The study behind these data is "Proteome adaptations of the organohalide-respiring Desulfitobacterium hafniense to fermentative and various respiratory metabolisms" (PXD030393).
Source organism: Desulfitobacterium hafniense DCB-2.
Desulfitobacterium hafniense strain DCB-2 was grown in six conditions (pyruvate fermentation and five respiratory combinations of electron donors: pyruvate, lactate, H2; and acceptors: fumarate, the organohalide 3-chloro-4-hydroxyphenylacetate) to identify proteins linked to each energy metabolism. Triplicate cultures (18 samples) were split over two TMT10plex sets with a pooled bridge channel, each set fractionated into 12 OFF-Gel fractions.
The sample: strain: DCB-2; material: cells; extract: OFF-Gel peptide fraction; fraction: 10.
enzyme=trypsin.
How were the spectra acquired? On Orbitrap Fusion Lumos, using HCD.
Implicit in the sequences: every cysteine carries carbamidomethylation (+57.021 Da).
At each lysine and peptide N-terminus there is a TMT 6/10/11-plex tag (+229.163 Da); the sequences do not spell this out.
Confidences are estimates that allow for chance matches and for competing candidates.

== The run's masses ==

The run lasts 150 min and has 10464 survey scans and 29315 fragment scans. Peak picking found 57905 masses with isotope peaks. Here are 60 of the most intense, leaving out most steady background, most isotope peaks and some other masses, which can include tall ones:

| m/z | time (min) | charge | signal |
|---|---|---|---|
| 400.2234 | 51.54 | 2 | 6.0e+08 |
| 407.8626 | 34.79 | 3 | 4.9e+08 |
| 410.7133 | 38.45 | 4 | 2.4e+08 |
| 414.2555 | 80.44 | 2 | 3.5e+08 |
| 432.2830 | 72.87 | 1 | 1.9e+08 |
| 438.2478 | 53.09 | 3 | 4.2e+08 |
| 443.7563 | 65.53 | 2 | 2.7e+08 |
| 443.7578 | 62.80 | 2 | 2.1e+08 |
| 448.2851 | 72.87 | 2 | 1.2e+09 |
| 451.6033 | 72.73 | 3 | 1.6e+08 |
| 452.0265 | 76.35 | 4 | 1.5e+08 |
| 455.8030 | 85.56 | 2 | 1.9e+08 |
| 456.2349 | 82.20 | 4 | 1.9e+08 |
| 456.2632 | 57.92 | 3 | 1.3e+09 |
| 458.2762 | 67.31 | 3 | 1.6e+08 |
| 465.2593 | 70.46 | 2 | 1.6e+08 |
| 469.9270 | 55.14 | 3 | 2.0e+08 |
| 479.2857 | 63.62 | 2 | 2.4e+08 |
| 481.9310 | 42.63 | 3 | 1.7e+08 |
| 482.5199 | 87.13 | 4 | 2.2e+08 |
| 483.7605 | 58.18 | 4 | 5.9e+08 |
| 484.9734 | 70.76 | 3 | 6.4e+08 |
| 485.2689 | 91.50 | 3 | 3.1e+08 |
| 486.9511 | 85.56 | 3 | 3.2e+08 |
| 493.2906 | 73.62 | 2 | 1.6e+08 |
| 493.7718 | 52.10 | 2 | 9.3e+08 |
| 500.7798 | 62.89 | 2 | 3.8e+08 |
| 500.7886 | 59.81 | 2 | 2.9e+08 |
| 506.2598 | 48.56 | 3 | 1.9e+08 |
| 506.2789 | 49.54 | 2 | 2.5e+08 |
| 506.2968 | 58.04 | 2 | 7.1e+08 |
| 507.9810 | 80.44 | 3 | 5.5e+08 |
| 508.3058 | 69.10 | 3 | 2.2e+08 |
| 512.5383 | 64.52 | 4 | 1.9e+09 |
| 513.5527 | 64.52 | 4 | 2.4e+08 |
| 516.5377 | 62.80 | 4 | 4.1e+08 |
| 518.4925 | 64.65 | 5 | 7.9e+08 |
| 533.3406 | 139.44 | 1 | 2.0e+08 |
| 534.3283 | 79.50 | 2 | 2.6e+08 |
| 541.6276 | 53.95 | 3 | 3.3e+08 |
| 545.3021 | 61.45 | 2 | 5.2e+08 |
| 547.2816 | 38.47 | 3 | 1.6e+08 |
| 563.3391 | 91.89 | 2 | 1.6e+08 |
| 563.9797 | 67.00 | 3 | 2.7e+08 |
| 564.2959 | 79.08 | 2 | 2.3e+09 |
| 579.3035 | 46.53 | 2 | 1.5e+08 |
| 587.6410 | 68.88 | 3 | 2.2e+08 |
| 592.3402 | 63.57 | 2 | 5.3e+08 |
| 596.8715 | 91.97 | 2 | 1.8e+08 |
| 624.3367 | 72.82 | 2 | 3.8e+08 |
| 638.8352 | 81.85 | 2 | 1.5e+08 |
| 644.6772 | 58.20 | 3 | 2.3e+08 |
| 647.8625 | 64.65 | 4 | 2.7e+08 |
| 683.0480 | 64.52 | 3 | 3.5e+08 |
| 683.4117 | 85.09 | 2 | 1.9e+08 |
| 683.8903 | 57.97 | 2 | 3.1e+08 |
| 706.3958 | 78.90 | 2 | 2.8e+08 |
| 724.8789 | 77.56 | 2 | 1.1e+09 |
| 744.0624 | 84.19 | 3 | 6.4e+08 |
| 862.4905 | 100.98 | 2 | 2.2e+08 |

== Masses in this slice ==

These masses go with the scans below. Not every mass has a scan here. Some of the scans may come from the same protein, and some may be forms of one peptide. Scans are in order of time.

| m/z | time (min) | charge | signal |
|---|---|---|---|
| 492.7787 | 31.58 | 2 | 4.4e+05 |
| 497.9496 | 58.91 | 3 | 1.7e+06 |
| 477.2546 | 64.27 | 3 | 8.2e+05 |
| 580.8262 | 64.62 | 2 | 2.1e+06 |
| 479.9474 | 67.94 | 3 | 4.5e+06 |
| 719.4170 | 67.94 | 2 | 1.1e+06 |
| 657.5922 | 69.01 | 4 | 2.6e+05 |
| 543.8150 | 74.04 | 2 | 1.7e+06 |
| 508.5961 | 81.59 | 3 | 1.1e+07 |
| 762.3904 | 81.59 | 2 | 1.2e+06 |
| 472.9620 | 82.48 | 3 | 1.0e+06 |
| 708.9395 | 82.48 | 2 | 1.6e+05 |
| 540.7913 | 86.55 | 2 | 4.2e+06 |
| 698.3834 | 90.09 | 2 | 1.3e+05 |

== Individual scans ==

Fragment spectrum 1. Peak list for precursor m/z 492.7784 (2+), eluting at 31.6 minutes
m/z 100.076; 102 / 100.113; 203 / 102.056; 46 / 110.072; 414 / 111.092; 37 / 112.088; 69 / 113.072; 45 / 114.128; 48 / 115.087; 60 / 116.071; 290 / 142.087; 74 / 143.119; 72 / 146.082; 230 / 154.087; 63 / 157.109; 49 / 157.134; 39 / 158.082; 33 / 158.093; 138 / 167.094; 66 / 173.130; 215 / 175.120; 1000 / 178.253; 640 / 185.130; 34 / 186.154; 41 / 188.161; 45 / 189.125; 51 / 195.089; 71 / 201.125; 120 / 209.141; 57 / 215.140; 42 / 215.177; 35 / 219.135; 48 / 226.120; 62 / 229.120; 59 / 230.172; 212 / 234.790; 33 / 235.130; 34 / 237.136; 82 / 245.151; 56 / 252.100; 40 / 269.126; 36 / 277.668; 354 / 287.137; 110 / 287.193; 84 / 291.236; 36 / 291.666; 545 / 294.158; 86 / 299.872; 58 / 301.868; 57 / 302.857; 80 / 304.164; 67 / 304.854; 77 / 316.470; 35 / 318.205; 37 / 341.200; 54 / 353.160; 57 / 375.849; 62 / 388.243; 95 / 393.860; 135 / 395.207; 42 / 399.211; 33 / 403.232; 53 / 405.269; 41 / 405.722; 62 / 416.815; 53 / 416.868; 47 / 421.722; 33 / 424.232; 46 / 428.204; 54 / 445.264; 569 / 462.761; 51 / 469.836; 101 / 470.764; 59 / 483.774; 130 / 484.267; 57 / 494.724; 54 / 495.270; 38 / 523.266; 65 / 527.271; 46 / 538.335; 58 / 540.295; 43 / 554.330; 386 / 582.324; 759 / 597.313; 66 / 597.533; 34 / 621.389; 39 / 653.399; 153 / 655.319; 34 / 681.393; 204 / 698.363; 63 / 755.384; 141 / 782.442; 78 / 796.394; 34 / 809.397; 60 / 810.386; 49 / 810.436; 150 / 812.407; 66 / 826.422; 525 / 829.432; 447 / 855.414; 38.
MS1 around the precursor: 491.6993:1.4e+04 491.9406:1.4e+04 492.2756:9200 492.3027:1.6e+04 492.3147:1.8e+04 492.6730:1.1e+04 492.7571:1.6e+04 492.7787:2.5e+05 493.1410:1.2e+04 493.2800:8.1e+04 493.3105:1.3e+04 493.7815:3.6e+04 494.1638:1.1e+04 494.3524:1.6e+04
Call: GTGHVER (prob. 99%)
From: Efflux transporter, RND family, MFP subunit (Dhaf_3233, B8G1J9)
Marked peaks: 175.120 (y1), 304.164 (y2), 403.232 (y3), 540.295 (y4), 597.313 (y5), 698.363 (y6), 287.193 (b1), 388.243 (b2), 445.264 (b3), 582.324 (b4), 291.666 (b4 2+), 681.393 (b5), 341.200 (b5 2+), 810.436 (b6), 405.722 (b6 2+), 157.109 (y1-H2O), 158.093 (y1-NH3), 287.137 (y2-NH3), 523.266 (y4-NH3), 554.330 (a4), 653.399 (a5), 782.442 (a6), 483.774 (p-H2O 2+), 484.267 (p-NH3 2+), 294.158 (int(GHV)), 395.207 (int(TGHV)), 102.056 (immonium E), 110.072 (immonium H), 112.088 (immonium R-NH3), 230.172 (cleaved tag)

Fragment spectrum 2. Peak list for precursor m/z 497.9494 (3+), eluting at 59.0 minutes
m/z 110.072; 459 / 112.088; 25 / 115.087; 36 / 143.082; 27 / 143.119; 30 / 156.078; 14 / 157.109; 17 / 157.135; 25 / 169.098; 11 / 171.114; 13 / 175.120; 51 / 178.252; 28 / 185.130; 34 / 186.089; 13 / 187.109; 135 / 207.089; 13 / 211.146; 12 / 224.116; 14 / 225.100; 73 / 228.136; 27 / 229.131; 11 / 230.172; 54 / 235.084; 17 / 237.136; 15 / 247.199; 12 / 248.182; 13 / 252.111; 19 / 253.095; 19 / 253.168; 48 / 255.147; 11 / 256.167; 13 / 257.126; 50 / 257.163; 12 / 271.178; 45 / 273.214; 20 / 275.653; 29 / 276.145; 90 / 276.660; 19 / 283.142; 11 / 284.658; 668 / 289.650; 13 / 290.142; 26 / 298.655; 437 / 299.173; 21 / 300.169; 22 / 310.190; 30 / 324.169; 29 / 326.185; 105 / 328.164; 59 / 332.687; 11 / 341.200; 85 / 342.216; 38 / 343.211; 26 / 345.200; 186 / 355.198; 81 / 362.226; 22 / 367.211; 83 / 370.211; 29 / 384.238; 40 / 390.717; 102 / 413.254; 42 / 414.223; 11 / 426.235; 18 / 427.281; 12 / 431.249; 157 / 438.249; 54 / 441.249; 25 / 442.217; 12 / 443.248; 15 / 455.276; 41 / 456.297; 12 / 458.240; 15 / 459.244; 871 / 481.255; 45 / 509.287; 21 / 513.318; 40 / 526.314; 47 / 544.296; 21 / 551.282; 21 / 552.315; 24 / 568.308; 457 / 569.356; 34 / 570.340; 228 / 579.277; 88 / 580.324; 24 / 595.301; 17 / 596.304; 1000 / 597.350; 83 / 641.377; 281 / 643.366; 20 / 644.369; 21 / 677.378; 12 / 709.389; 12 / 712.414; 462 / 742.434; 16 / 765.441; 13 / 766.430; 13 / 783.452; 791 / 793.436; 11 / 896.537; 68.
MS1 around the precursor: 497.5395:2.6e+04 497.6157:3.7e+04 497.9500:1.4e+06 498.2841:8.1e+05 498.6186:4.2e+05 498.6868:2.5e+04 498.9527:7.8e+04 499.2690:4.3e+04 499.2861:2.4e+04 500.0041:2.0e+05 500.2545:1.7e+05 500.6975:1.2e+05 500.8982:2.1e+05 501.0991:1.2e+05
Call: DNHIAAAGGIRPA (prob. 99%)
From: Probable nicotinate-nucleotide pyrophosphorylase [carboxylating] (Dhaf_0158, B8FZE3)
Marked peaks: 187.109 (y2), 343.211 (y3), 456.297 (y4), 513.318 (y5), 257.163 (y5 2+), 570.340 (y6), 641.377 (y7), 712.414 (y8), 783.452 (y9), 896.537 (y10), 345.200 (b1), 459.244 (b2), 596.304 (b3), 298.655 (b3 2+), 709.389 (b4), 355.198 (b4 2+), 390.717 (b5 2+), 426.235 (b6 2+), 169.098 (y2-H2O), 326.185 (y3-NH3), 766.430 (y9-NH3), 442.217 (b2-NH3), 579.277 (b3-NH3), 289.650 (b3-H2O 2+), 290.142 (b3-NH3 2+), 481.255 (b8-H2O 2+), 644.369 (b11-H2O 2+), 431.249 (a2), 568.308 (a3), 115.087 (int(AA-CO)), 143.082 (int(AA)), 143.119 (int(GI-CO)), 157.135 (int(IA-CO)), 171.114 (int(GI)), 185.130 (int(IA)), 186.089 (int(AGG)), 224.116 (int(NH-CO)), 228.136 (int(GGI)), 252.111 (int(NH)), 256.167 (int(IAA)), 257.126 (int(AAGG)), 299.173 (int(AGGI)), 384.238 (int(GGIR)), 110.072 (immonium H), 112.088 (immonium R-NH3), 230.172 (cleaved tag)

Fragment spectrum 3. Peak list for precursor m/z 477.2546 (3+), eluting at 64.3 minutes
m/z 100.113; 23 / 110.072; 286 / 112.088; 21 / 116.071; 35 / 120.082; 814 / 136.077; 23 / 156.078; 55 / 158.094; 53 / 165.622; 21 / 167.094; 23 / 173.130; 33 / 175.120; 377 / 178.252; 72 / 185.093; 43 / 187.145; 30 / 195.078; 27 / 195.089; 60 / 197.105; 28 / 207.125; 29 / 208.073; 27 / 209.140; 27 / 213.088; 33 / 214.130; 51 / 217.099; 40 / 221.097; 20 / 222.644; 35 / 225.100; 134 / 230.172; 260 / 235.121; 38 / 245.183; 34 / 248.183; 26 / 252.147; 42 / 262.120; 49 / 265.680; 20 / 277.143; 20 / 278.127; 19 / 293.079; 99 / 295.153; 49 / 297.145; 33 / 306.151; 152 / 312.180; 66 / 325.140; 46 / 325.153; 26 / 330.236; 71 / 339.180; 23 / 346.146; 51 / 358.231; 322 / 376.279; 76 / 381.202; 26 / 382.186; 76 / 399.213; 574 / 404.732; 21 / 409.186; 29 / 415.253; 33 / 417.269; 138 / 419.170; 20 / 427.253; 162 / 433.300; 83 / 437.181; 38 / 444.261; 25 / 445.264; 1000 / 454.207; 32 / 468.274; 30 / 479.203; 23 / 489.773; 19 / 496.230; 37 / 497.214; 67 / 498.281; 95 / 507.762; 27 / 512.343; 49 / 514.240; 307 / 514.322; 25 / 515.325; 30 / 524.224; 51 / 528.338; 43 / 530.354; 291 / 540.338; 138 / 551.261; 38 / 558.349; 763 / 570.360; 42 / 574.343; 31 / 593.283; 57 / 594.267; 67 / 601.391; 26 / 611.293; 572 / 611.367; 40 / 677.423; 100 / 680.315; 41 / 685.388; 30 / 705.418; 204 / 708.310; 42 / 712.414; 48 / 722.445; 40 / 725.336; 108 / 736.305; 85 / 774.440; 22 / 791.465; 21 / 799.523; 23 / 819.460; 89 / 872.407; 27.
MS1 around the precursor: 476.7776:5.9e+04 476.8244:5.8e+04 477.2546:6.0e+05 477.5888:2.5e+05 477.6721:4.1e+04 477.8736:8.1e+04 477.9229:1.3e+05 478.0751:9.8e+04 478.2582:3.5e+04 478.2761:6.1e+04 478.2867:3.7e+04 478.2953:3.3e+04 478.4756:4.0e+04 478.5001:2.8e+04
Call: QSLFNPDSHR (prob. 99%)
From: DNA repair protein RecN (Dhaf_3483, B8FQ40)
Marked peaks: 175.120 (y1), 312.180 (y2), 399.213 (y3), 514.240 (y4), 611.293 (y5), 306.151 (y5 2+), 725.336 (y6), 872.407 (y7), 358.231 (b1), 445.264 (b2), 558.349 (b3), 705.418 (b4), 819.460 (b5), 158.094 (y1-NH3), 295.153 (y2-NH3), 381.202 (y3-H2O), 382.186 (y3-NH3), 496.230 (y4-H2O), 497.214 (y4-NH3), 593.283 (y5-H2O), 594.267 (y5-NH3), 297.145 (y5-H2O 2+), 708.310 (y6-NH3), 427.253 (b2-H2O), 540.338 (b3-H2O), 330.236 (a1), 417.269 (a2), 530.354 (a3), 677.423 (a4), 791.465 (a5), 185.093 (int(PD-CO)), 197.105 (int(SH-CO)), 213.088 (int(PD)), 225.100 (int(SH)), 262.120 (int(FN)), 437.181 (int(PDSH)), 110.072 (immonium H), 112.088 (immonium R-NH3), 120.082 (immonium F), 230.172 (cleaved tag)

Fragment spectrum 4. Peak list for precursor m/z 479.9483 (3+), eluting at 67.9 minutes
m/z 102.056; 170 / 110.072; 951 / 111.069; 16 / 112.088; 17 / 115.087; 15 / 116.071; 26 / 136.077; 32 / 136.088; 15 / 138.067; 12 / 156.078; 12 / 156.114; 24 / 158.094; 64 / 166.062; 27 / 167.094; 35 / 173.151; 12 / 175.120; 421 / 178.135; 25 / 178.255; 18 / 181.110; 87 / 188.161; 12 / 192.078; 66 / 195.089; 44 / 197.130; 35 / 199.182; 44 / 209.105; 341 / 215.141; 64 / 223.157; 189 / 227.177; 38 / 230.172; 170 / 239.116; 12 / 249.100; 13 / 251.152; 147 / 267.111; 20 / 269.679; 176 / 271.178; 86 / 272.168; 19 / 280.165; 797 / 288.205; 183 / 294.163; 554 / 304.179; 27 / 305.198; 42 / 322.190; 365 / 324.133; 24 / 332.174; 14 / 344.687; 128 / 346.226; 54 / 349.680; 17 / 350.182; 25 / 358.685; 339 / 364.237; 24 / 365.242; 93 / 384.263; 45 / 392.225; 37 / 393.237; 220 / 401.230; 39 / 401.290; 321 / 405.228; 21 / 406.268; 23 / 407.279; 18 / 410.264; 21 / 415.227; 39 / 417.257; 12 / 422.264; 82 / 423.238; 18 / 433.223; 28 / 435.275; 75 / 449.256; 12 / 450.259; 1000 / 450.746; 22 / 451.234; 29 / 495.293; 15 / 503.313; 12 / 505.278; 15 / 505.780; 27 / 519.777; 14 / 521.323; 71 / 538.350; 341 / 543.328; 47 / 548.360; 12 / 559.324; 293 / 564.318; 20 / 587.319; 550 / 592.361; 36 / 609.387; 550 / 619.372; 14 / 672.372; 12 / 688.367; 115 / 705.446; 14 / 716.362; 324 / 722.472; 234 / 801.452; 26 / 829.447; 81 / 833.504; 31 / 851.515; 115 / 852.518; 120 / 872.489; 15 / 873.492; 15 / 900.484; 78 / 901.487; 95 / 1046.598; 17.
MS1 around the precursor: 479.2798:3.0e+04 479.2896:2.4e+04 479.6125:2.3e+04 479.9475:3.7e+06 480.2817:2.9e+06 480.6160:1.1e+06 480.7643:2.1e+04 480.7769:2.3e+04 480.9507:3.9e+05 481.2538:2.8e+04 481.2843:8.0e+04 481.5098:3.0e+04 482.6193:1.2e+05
Call: YGHEIAHILR (prob. 99%)
From: Radical SAM domain protein (Dhaf_4178, B8FTU4)
Marked peaks: 175.120 (y1), 288.205 (y2), 401.290 (y3), 538.350 (y4), 269.679 (y4 2+), 609.387 (y5), 305.198 (y5 2+), 722.472 (y6), 851.515 (y7), 393.237 (b1), 450.259 (b2), 587.319 (b3), 294.163 (b3 2+), 716.362 (b4), 358.685 (b4 2+), 829.447 (b5), 415.227 (b5 2+), 900.484 (b6), 450.746 (b6 2+), 158.094 (y1-NH3), 271.178 (y2-NH3), 384.263 (y3-NH3), 521.323 (y4-NH3), 592.361 (y5-NH3), 705.446 (y6-NH3), 833.504 (y7-H2O), 417.257 (y7-H2O 2+), 349.680 (b4-H2O 2+), 365.242 (a1), 422.264 (a2), 559.324 (a3), 688.367 (a4), 801.452 (a5), 872.489 (a6), 167.094 (int(GH-CO)), 181.110 (int(AH-CO)), 195.089 (int(GH)), 199.182 (int(IL-CO)), 209.105 (int(AH)), 223.157 (int(HI-CO)), 227.177 (int(IL)), 239.116 (int(HE-CO)), 249.100 (int(HE-H2O)), 251.152 (int(HI)), 267.111 (int(HE)), 322.190 (int(IAH)), 324.133 (int(GHE)), 364.237 (int(HIL)), 435.275 (int(IAHI)), 451.234 (int(HEIA)), 102.056 (immonium E), 110.072 (immonium H), 112.088 (immonium R-NH3), 136.077 (immonium Y), 230.172 (cleaved tag), 852.518 (y7 iso1), 873.492 (a6 iso1)

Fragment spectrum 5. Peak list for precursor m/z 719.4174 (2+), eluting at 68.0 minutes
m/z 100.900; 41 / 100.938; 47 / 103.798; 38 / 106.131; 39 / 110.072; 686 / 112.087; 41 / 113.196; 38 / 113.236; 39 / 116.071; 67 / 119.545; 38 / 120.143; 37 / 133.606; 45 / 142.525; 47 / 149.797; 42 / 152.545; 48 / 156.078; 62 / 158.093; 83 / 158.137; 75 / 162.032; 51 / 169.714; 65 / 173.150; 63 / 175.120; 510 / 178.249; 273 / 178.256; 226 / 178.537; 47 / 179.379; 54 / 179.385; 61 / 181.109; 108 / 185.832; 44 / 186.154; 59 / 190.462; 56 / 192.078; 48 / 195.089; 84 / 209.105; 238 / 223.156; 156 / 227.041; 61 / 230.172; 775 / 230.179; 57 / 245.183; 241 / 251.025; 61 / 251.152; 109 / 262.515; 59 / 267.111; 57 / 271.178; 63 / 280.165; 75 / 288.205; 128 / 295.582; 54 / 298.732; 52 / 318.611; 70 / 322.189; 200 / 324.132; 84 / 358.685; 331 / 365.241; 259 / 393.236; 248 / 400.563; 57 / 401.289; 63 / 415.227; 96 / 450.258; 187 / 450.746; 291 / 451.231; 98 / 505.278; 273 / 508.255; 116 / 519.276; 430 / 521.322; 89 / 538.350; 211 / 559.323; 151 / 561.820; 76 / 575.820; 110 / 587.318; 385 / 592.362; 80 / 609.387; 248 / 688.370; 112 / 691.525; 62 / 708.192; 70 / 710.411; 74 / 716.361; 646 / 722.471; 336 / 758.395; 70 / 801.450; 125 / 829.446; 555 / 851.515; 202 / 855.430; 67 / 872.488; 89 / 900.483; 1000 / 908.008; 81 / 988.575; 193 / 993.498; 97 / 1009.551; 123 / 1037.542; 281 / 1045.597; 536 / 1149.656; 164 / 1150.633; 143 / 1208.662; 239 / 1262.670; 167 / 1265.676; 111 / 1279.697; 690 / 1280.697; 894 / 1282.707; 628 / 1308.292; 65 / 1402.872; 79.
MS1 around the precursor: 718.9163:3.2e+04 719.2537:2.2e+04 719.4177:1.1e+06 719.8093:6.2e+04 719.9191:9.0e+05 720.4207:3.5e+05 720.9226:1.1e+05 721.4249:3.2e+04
Same neutral mass as scan 4, at another charge and at about the same time. Recurring here: scan 4's b6 2+, y1, y2, y3, y4, y5, y6 and y7.
Call: YGHEIAHILR (prob. 99%)
From: Radical SAM domain protein (Dhaf_4178, B8FTU4)
Marked peaks: 175.120 (y1), 288.205 (y2), 401.289 (y3), 538.350 (y4), 609.387 (y5), 722.471 (y6), 851.515 (y7), 988.575 (y8), 1045.597 (y9), 393.236 (b1), 450.258 (b2), 587.318 (b3), 716.361 (b4), 829.446 (b5), 415.227 (b5 2+), 900.483 (b6), 450.746 (b6 2+), 1037.542 (b7), 519.276 (b7 2+), 1150.633 (b8), 575.820 (b8 2+), 158.093 (y1-NH3), 271.178 (y2-NH3), 521.322 (y4-NH3), 592.362 (y5-NH3), 365.241 (a1), 559.323 (a3), 688.370 (a4), 801.450 (a5), 872.488 (a6), 1009.551 (a7), 710.411 (p-H2O 2+), 181.109 (int(AH-CO)), 195.089 (int(GH)), 209.105 (int(AH)), 223.156 (int(HI-CO)), 251.152 (int(HI)), 267.111 (int(HE)), 322.189 (int(IAH)), 324.132 (int(GHE)), 451.231 (int(HEIA)), 110.072 (immonium H), 112.087 (immonium R-NH3), 230.172 (cleaved tag)

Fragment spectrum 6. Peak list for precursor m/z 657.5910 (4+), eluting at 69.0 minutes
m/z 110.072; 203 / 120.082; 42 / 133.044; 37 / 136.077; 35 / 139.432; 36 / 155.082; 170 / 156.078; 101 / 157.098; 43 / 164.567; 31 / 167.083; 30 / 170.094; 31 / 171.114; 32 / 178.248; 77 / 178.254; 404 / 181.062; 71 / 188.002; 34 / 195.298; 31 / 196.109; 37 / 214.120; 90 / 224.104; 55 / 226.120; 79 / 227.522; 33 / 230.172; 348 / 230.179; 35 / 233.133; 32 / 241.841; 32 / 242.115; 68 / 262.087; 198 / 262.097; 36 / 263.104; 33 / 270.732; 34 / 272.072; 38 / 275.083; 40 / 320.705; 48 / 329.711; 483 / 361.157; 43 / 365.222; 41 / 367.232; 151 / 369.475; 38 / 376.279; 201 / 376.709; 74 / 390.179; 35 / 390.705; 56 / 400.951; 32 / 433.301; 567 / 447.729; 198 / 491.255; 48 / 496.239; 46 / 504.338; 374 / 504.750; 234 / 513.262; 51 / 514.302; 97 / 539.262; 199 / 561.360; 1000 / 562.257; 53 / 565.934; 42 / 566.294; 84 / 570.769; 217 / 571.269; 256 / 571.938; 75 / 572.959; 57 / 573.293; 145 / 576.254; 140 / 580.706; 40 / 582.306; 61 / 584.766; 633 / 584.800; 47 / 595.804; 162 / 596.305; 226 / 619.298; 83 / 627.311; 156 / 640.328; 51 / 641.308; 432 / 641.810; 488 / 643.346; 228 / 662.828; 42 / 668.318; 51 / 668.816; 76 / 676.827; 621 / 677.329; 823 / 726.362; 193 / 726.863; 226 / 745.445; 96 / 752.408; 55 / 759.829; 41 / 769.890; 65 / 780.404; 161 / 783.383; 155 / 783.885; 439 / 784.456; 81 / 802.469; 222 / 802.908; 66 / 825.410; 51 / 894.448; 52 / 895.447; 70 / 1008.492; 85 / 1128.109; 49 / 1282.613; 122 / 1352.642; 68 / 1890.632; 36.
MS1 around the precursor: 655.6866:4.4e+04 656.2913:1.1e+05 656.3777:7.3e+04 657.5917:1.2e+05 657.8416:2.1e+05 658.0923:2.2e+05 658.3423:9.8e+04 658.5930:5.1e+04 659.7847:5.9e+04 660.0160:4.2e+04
Call: HFEHNNCLAVNM[+15.9949]IGSPGAGK (prob. 99%)
From: Hydrogenase accessory protein HypB (Dhaf_4943, B8G0K0)
Marked peaks: 376.279 (y1), 433.301 (y2), 504.338 (y3), 561.360 (y4), 329.711 (y5 2+), 745.445 (y6), 802.469 (y7), 367.232 (b1), 514.302 (b2), 643.346 (b3), 780.404 (b4), 390.705 (b4 2+), 894.448 (b5), 447.729 (b5 2+), 1008.492 (b6), 504.750 (b6 2+), 584.766 (b7 2+), 390.179 (b7 3+), 641.308 (b8 2+), 1352.642 (b9), 676.827 (b9 2+), 726.362 (b10 2+), 783.383 (b11 2+), 784.456 (y7-H2O), 496.239 (b6-NH3 2+), 576.254 (b7-NH3 2+), 668.318 (b9-NH3 2+), 752.408 (a4), 155.082 (int(PG)), 171.114 (int(AV)), 214.120 (int(VN)), 224.104 (int(GSP-H2O)), 226.120 (int(PGA)), 242.115 (int(GSP)), 262.087 (int(NM[+15.9949])), 275.083 (int(NC)), 361.157 (int(VNM[+15.9949])), 110.072 (immonium H), 120.082 (immonium F), 133.044 (immonium C(cam)), 230.172 (cleaved tag), 641.810 (b8 2+ iso1), 668.816 (b9-NH3 2+ iso1), 677.329 (b9 2+ iso1), 726.863 (b10 2+ iso1)

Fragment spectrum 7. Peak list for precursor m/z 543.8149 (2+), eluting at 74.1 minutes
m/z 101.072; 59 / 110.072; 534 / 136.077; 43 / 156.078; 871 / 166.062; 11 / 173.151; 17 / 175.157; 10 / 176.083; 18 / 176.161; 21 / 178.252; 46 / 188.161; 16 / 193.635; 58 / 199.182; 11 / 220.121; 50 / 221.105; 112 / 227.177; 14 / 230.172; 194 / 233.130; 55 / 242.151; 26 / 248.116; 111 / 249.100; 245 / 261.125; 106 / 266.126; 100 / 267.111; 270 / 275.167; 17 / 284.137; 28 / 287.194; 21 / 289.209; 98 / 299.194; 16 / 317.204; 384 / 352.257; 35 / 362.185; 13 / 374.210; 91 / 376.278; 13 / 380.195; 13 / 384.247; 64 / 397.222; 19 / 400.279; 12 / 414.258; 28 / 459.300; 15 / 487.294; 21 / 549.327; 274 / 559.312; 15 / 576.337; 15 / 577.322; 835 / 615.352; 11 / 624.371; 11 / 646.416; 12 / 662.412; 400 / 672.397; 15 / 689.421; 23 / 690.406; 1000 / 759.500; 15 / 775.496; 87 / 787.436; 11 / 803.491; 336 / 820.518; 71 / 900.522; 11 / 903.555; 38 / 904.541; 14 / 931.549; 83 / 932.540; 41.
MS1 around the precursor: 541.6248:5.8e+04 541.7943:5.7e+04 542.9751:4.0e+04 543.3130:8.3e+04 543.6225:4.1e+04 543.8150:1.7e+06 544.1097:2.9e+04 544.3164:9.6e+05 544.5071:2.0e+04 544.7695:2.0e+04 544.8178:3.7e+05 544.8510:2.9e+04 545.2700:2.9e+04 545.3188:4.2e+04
Call: SPYLLQH (prob. 99%)
From: Spermatogenesis-associated protein 20-like TRX domain-containing protein (Dhaf_3335, B8G2K3)
Marked peaks: 156.078 (y1), 284.137 (y2), 397.222 (y3), 317.204 (b1), 414.258 (b2), 577.322 (b3), 690.406 (b4), 803.491 (b5), 931.549 (b6), 266.126 (y2-H2O), 267.111 (y2-NH3), 380.195 (y3-NH3), 559.312 (b3-H2O), 672.397 (b4-H2O), 289.209 (a1), 549.327 (a3), 662.412 (a4), 775.496 (a5), 903.555 (a6), 199.182 (int(LL-CO)), 227.177 (int(LL)), 233.130 (int(PY-CO)), 242.151 (int(LQ)), 261.125 (int(PY)), 374.210 (int(PYL)), 487.294 (int(PYLL)), 615.352 (int(PYLLQ)), 101.072 (immonium Q), 110.072 (immonium H), 136.077 (immonium Y), 230.172 (cleaved tag)

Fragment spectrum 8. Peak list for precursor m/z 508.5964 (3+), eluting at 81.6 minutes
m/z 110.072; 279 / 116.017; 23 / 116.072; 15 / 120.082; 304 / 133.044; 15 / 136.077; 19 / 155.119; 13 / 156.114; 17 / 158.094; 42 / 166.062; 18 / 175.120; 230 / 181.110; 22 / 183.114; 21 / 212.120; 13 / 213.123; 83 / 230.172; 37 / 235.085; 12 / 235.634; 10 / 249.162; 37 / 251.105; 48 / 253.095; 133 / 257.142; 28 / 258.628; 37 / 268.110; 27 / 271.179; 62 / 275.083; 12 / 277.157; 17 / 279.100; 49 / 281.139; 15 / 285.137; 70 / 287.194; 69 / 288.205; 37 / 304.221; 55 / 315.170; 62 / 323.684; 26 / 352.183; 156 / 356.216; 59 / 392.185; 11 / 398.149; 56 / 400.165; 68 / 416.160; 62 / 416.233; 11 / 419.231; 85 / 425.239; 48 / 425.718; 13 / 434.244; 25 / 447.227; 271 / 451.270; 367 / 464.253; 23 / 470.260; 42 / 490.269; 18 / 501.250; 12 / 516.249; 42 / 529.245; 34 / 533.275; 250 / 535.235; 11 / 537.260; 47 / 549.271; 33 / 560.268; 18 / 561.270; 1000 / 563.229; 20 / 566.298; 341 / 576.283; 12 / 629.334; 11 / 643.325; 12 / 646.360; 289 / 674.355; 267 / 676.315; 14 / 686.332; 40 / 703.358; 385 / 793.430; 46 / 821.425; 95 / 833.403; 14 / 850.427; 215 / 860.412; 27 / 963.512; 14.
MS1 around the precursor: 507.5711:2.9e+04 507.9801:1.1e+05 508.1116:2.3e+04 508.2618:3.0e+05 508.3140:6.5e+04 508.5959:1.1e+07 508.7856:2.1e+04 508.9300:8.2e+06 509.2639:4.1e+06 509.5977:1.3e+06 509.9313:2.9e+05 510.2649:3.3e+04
Call: GCNIFHDYLR (prob. 99%)
From: Radical SAM domain protein (Dhaf_4178, B8FTU4)
Marked peaks: 175.120 (y1), 288.205 (y2), 451.270 (y3), 566.298 (y4), 703.358 (y5), 352.183 (y5 2+), 850.427 (y6), 425.718 (y6 2+), 963.512 (y7), 287.194 (b1), 447.227 (b2), 561.270 (b3), 674.355 (b4), 821.425 (b5), 537.260 (b7 2+), 158.094 (y1-NH3), 271.179 (y2-NH3), 434.244 (y3-NH3), 549.271 (y4-NH3), 686.332 (y5-NH3), 833.403 (y6-NH3), 419.231 (a2), 533.275 (a3), 646.360 (a4), 793.430 (a5), 249.162 (int(YL-CO)), 251.105 (int(DY-CO)), 253.095 (int(HD)), 257.142 (int(FH-CO)), 275.083 (int(CN)), 277.157 (int(YL)), 279.100 (int(DY)), 285.137 (int(FH)), 392.185 (int(DYL)), 400.165 (int(FHD)), 416.160 (int(HDY)), 529.245 (int(HDYL)), 535.235 (int(CNIF)), 563.229 (int(FHDY)), 110.072 (immonium H), 120.082 (immonium F), 133.044 (immonium C(cam)), 136.077 (immonium Y), 230.172 (cleaved tag)

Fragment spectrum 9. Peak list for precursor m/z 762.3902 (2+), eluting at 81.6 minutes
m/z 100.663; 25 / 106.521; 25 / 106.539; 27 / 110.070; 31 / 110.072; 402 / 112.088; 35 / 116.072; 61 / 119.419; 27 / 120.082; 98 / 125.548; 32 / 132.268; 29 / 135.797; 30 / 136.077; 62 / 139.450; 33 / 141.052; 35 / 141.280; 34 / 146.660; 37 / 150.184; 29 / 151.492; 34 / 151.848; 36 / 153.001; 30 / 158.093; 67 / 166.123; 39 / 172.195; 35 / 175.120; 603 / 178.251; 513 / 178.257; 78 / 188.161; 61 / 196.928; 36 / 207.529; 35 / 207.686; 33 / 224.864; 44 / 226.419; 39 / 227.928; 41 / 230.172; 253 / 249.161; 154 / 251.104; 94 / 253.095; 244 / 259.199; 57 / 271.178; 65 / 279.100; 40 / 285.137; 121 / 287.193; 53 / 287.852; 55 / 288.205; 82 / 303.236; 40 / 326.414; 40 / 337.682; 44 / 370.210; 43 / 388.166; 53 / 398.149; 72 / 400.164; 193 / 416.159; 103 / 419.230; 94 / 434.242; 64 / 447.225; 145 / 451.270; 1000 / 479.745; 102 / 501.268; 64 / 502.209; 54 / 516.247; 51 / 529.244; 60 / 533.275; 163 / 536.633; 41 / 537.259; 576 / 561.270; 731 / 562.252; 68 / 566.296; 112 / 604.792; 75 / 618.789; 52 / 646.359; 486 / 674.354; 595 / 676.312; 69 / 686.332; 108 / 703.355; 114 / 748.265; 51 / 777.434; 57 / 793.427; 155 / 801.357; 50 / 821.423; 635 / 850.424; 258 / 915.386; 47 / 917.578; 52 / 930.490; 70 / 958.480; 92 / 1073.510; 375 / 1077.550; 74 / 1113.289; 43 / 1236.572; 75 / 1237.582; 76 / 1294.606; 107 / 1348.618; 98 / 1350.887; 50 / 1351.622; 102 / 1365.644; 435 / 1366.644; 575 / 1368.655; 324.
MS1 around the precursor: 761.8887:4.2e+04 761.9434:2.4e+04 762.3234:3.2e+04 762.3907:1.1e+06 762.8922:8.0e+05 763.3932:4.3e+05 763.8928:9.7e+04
The same neutral mass as scan 8, at another charge and at about the same time. Shared peaks include scan 8's b5, b7 2+, y1, y2, y3, y4, y5 and y6.
Call: GCNIFHDYLR (prob. 99%)
From: Radical SAM domain protein (Dhaf_4178, B8FTU4)
Marked peaks: 175.120 (y1), 288.205 (y2), 451.270 (y3), 566.296 (y4), 703.355 (y5), 850.424 (y6), 1077.550 (y8), 1237.582 (y9), 287.193 (b1), 447.225 (b2), 561.270 (b3), 674.354 (b4), 821.423 (b5), 958.480 (b6), 479.745 (b6 2+), 1073.510 (b7), 537.259 (b7 2+), 1236.572 (b8), 618.789 (b8 2+), 158.093 (y1-NH3), 271.178 (y2-NH3), 434.242 (y3-NH3), 686.332 (y5-NH3), 259.199 (a1), 419.230 (a2), 533.275 (a3), 646.359 (a4), 793.427 (a5), 930.490 (a6), 251.104 (int(DY-CO)), 253.095 (int(HD)), 279.100 (int(DY)), 285.137 (int(FH)), 388.166 (int(CNI)), 400.164 (int(FHD)), 416.159 (int(HDY)), 529.244 (int(HDYL)), 110.072 (immonium H), 112.088 (immonium R-NH3), 120.082 (immonium F), 136.077 (immonium Y), 230.172 (cleaved tag)

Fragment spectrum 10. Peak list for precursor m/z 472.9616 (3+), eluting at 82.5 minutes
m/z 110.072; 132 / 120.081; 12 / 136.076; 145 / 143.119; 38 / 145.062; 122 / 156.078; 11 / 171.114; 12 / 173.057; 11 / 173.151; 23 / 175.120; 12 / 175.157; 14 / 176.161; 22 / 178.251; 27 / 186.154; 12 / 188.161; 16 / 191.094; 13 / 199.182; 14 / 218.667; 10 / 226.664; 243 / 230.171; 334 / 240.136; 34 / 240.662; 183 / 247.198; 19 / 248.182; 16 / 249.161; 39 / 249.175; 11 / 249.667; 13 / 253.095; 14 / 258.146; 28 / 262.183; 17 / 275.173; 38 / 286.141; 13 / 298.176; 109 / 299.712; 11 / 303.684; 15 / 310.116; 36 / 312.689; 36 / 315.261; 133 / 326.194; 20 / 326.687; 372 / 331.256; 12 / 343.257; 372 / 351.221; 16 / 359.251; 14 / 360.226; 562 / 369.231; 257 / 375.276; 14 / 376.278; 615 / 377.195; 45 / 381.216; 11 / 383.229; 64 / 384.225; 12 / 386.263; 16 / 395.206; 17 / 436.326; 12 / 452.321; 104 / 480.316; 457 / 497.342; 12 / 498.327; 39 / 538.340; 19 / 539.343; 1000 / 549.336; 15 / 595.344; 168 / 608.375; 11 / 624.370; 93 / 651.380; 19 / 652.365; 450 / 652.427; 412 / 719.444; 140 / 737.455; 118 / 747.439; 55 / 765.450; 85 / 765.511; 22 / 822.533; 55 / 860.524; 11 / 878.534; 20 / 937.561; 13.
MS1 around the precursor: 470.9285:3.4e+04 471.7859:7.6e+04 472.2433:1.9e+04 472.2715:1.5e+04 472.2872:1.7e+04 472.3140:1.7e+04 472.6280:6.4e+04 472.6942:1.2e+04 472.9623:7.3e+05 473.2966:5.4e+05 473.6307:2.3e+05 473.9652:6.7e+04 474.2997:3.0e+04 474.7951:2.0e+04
Call: LHN[+0.9840]GILYK (prob. 99%)
From: Radical SAM domain protein (Dhaf_4178, B8FTU4)
Marked peaks: 376.278 (y1), 539.343 (y2), 652.427 (y3), 765.511 (y4), 822.533 (y5), 937.561 (y6), 343.257 (b1), 480.316 (b2), 240.662 (b2 2+), 595.344 (b3), 298.176 (b3 2+), 652.365 (b4), 326.687 (b4 2+), 765.450 (b5), 383.229 (b5 2+), 878.534 (b6), 359.251 (y1-NH3), 747.439 (b5-H2O), 860.524 (b6-H2O), 315.261 (a1), 452.321 (a2), 624.370 (a4), 737.455 (a5), 143.119 (int(GI-CO)), 145.062 (int(N[+0.9840]G-CO)), 171.114 (int(GI)), 173.057 (int(N[+0.9840]G)), 253.095 (int(HN[+0.9840])), 286.141 (int(N[+0.9840]GI)), 310.116 (int(HN[+0.9840]G)), 110.072 (immonium H), 136.076 (immonium Y), 230.171 (cleaved tag)

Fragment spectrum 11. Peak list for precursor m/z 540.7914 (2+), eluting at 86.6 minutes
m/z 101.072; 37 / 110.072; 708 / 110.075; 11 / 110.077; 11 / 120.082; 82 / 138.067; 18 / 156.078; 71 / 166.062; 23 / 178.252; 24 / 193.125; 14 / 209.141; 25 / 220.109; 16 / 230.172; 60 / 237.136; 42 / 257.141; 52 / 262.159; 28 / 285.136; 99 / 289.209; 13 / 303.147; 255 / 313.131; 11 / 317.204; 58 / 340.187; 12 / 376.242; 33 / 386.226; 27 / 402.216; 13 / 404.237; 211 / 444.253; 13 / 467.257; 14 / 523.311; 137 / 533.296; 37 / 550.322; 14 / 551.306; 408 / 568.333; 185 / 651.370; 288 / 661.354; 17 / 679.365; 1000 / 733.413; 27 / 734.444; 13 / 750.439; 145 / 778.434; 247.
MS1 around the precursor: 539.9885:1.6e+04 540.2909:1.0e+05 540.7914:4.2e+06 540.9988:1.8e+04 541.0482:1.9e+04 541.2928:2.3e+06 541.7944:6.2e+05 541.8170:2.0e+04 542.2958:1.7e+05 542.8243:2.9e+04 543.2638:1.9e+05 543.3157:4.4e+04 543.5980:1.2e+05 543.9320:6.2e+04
Call: SSFQVHF (prob. 95%)
From: DNA repair protein RecN (Dhaf_3483, B8FQ40)
Marked peaks: 303.147 (y2), 402.216 (y3), 317.204 (b1), 404.237 (b2), 551.306 (b3), 679.365 (b4), 778.434 (b5), 285.136 (y2-H2O), 386.226 (b2-H2O), 533.296 (b3-H2O), 661.354 (b4-H2O), 289.209 (a1), 376.242 (a2), 523.311 (a3), 651.370 (a4), 750.439 (a5), 209.141 (int(VH-CO)), 237.136 (int(VH)), 101.072 (immonium Q), 110.072 (immonium H), 120.082 (immonium F), 230.172 (cleaved tag)

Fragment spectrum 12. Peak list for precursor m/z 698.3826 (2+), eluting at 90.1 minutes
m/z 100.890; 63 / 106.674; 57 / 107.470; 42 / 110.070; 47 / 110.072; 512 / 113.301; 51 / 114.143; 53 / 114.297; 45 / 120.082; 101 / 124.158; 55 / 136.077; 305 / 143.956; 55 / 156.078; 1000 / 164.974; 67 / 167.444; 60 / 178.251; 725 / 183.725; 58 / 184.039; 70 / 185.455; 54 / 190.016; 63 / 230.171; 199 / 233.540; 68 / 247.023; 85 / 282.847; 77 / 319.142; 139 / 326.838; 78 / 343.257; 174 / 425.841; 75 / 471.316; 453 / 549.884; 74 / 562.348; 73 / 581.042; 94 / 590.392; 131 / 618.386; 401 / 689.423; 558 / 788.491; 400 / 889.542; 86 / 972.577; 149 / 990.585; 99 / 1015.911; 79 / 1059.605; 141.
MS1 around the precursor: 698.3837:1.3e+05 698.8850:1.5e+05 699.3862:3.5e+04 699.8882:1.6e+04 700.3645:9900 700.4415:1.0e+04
Call: LQFAVTTSYH (prob. 99%)
From: Cytochrome bd ubiquinol oxidase subunit I (Dhaf_1310, B8G248)
Marked peaks: 156.078 (y1), 319.142 (y2), 343.257 (b1), 471.316 (b2), 618.386 (b3), 689.423 (b4), 788.491 (b5), 889.542 (b6), 990.585 (b7), 972.577 (b7-H2O), 1059.605 (b8-H2O), 590.392 (a3), 110.072 (immonium H), 120.082 (immonium F), 136.077 (immonium Y), 230.171 (cleaved tag)

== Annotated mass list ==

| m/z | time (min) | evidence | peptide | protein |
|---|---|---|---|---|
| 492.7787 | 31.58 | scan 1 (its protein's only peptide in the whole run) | GTGHVER | Efflux transporter, RND family, MFP subunit (B8G1J9) (rests on one peptide) |
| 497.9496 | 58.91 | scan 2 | DNHIAAAGGIRPA | Probable nicotinate-nucleotide pyrophosphorylase [carboxylating] (B8FZE3) |
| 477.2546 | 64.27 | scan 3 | QSLFNPDSHR | DNA repair protein RecN (B8FQ40) |
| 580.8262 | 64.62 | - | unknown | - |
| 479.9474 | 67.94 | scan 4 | YGHEIAHILR | Radical SAM domain protein (B8FTU4) |
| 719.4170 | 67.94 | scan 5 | YGHEIAHILR | Radical SAM domain protein (B8FTU4) |
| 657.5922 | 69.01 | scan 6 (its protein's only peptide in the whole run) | HFEHNNCLAVNM[+15.9949]IGSPGAGK | Hydrogenase accessory protein HypB (B8G0K0) (rests on one peptide) |
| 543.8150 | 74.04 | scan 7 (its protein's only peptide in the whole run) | SPYLLQH | Spermatogenesis-associated protein 20-like TRX domain-containing protein (B8G2K3) (rests on one peptide) |
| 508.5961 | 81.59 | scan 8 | GCNIFHDYLR | Radical SAM domain protein (B8FTU4) |
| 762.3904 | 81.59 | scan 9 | GCNIFHDYLR | Radical SAM domain protein (B8FTU4) |
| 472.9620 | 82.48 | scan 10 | LHN[+0.9840]GILYK | Radical SAM domain protein (B8FTU4) |
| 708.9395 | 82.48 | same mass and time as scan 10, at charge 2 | LHN[+0.9840]GILYK | Radical SAM domain protein (B8FTU4) |
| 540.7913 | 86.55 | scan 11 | SSFQVHF | DNA repair protein RecN (B8FQ40) |
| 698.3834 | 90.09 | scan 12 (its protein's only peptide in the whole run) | LQFAVTTSYH | Cytochrome bd ubiquinol oxidase subunit I (B8G248) (rests on one peptide) |

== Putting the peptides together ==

- Scans 3 and 11: 2 peptides of DNA repair protein RecN (Dhaf_3483, B8FQ40). These scans cover residues 134-143 and 393-399 of its 555 residues.
- Scans 4, 5, 8, 9 and 10: 3 peptides of Radical SAM domain protein (Dhaf_4178, B8FTU4). These scans cover residues 124-133, 161-170 and 367-374 of its 440 residues.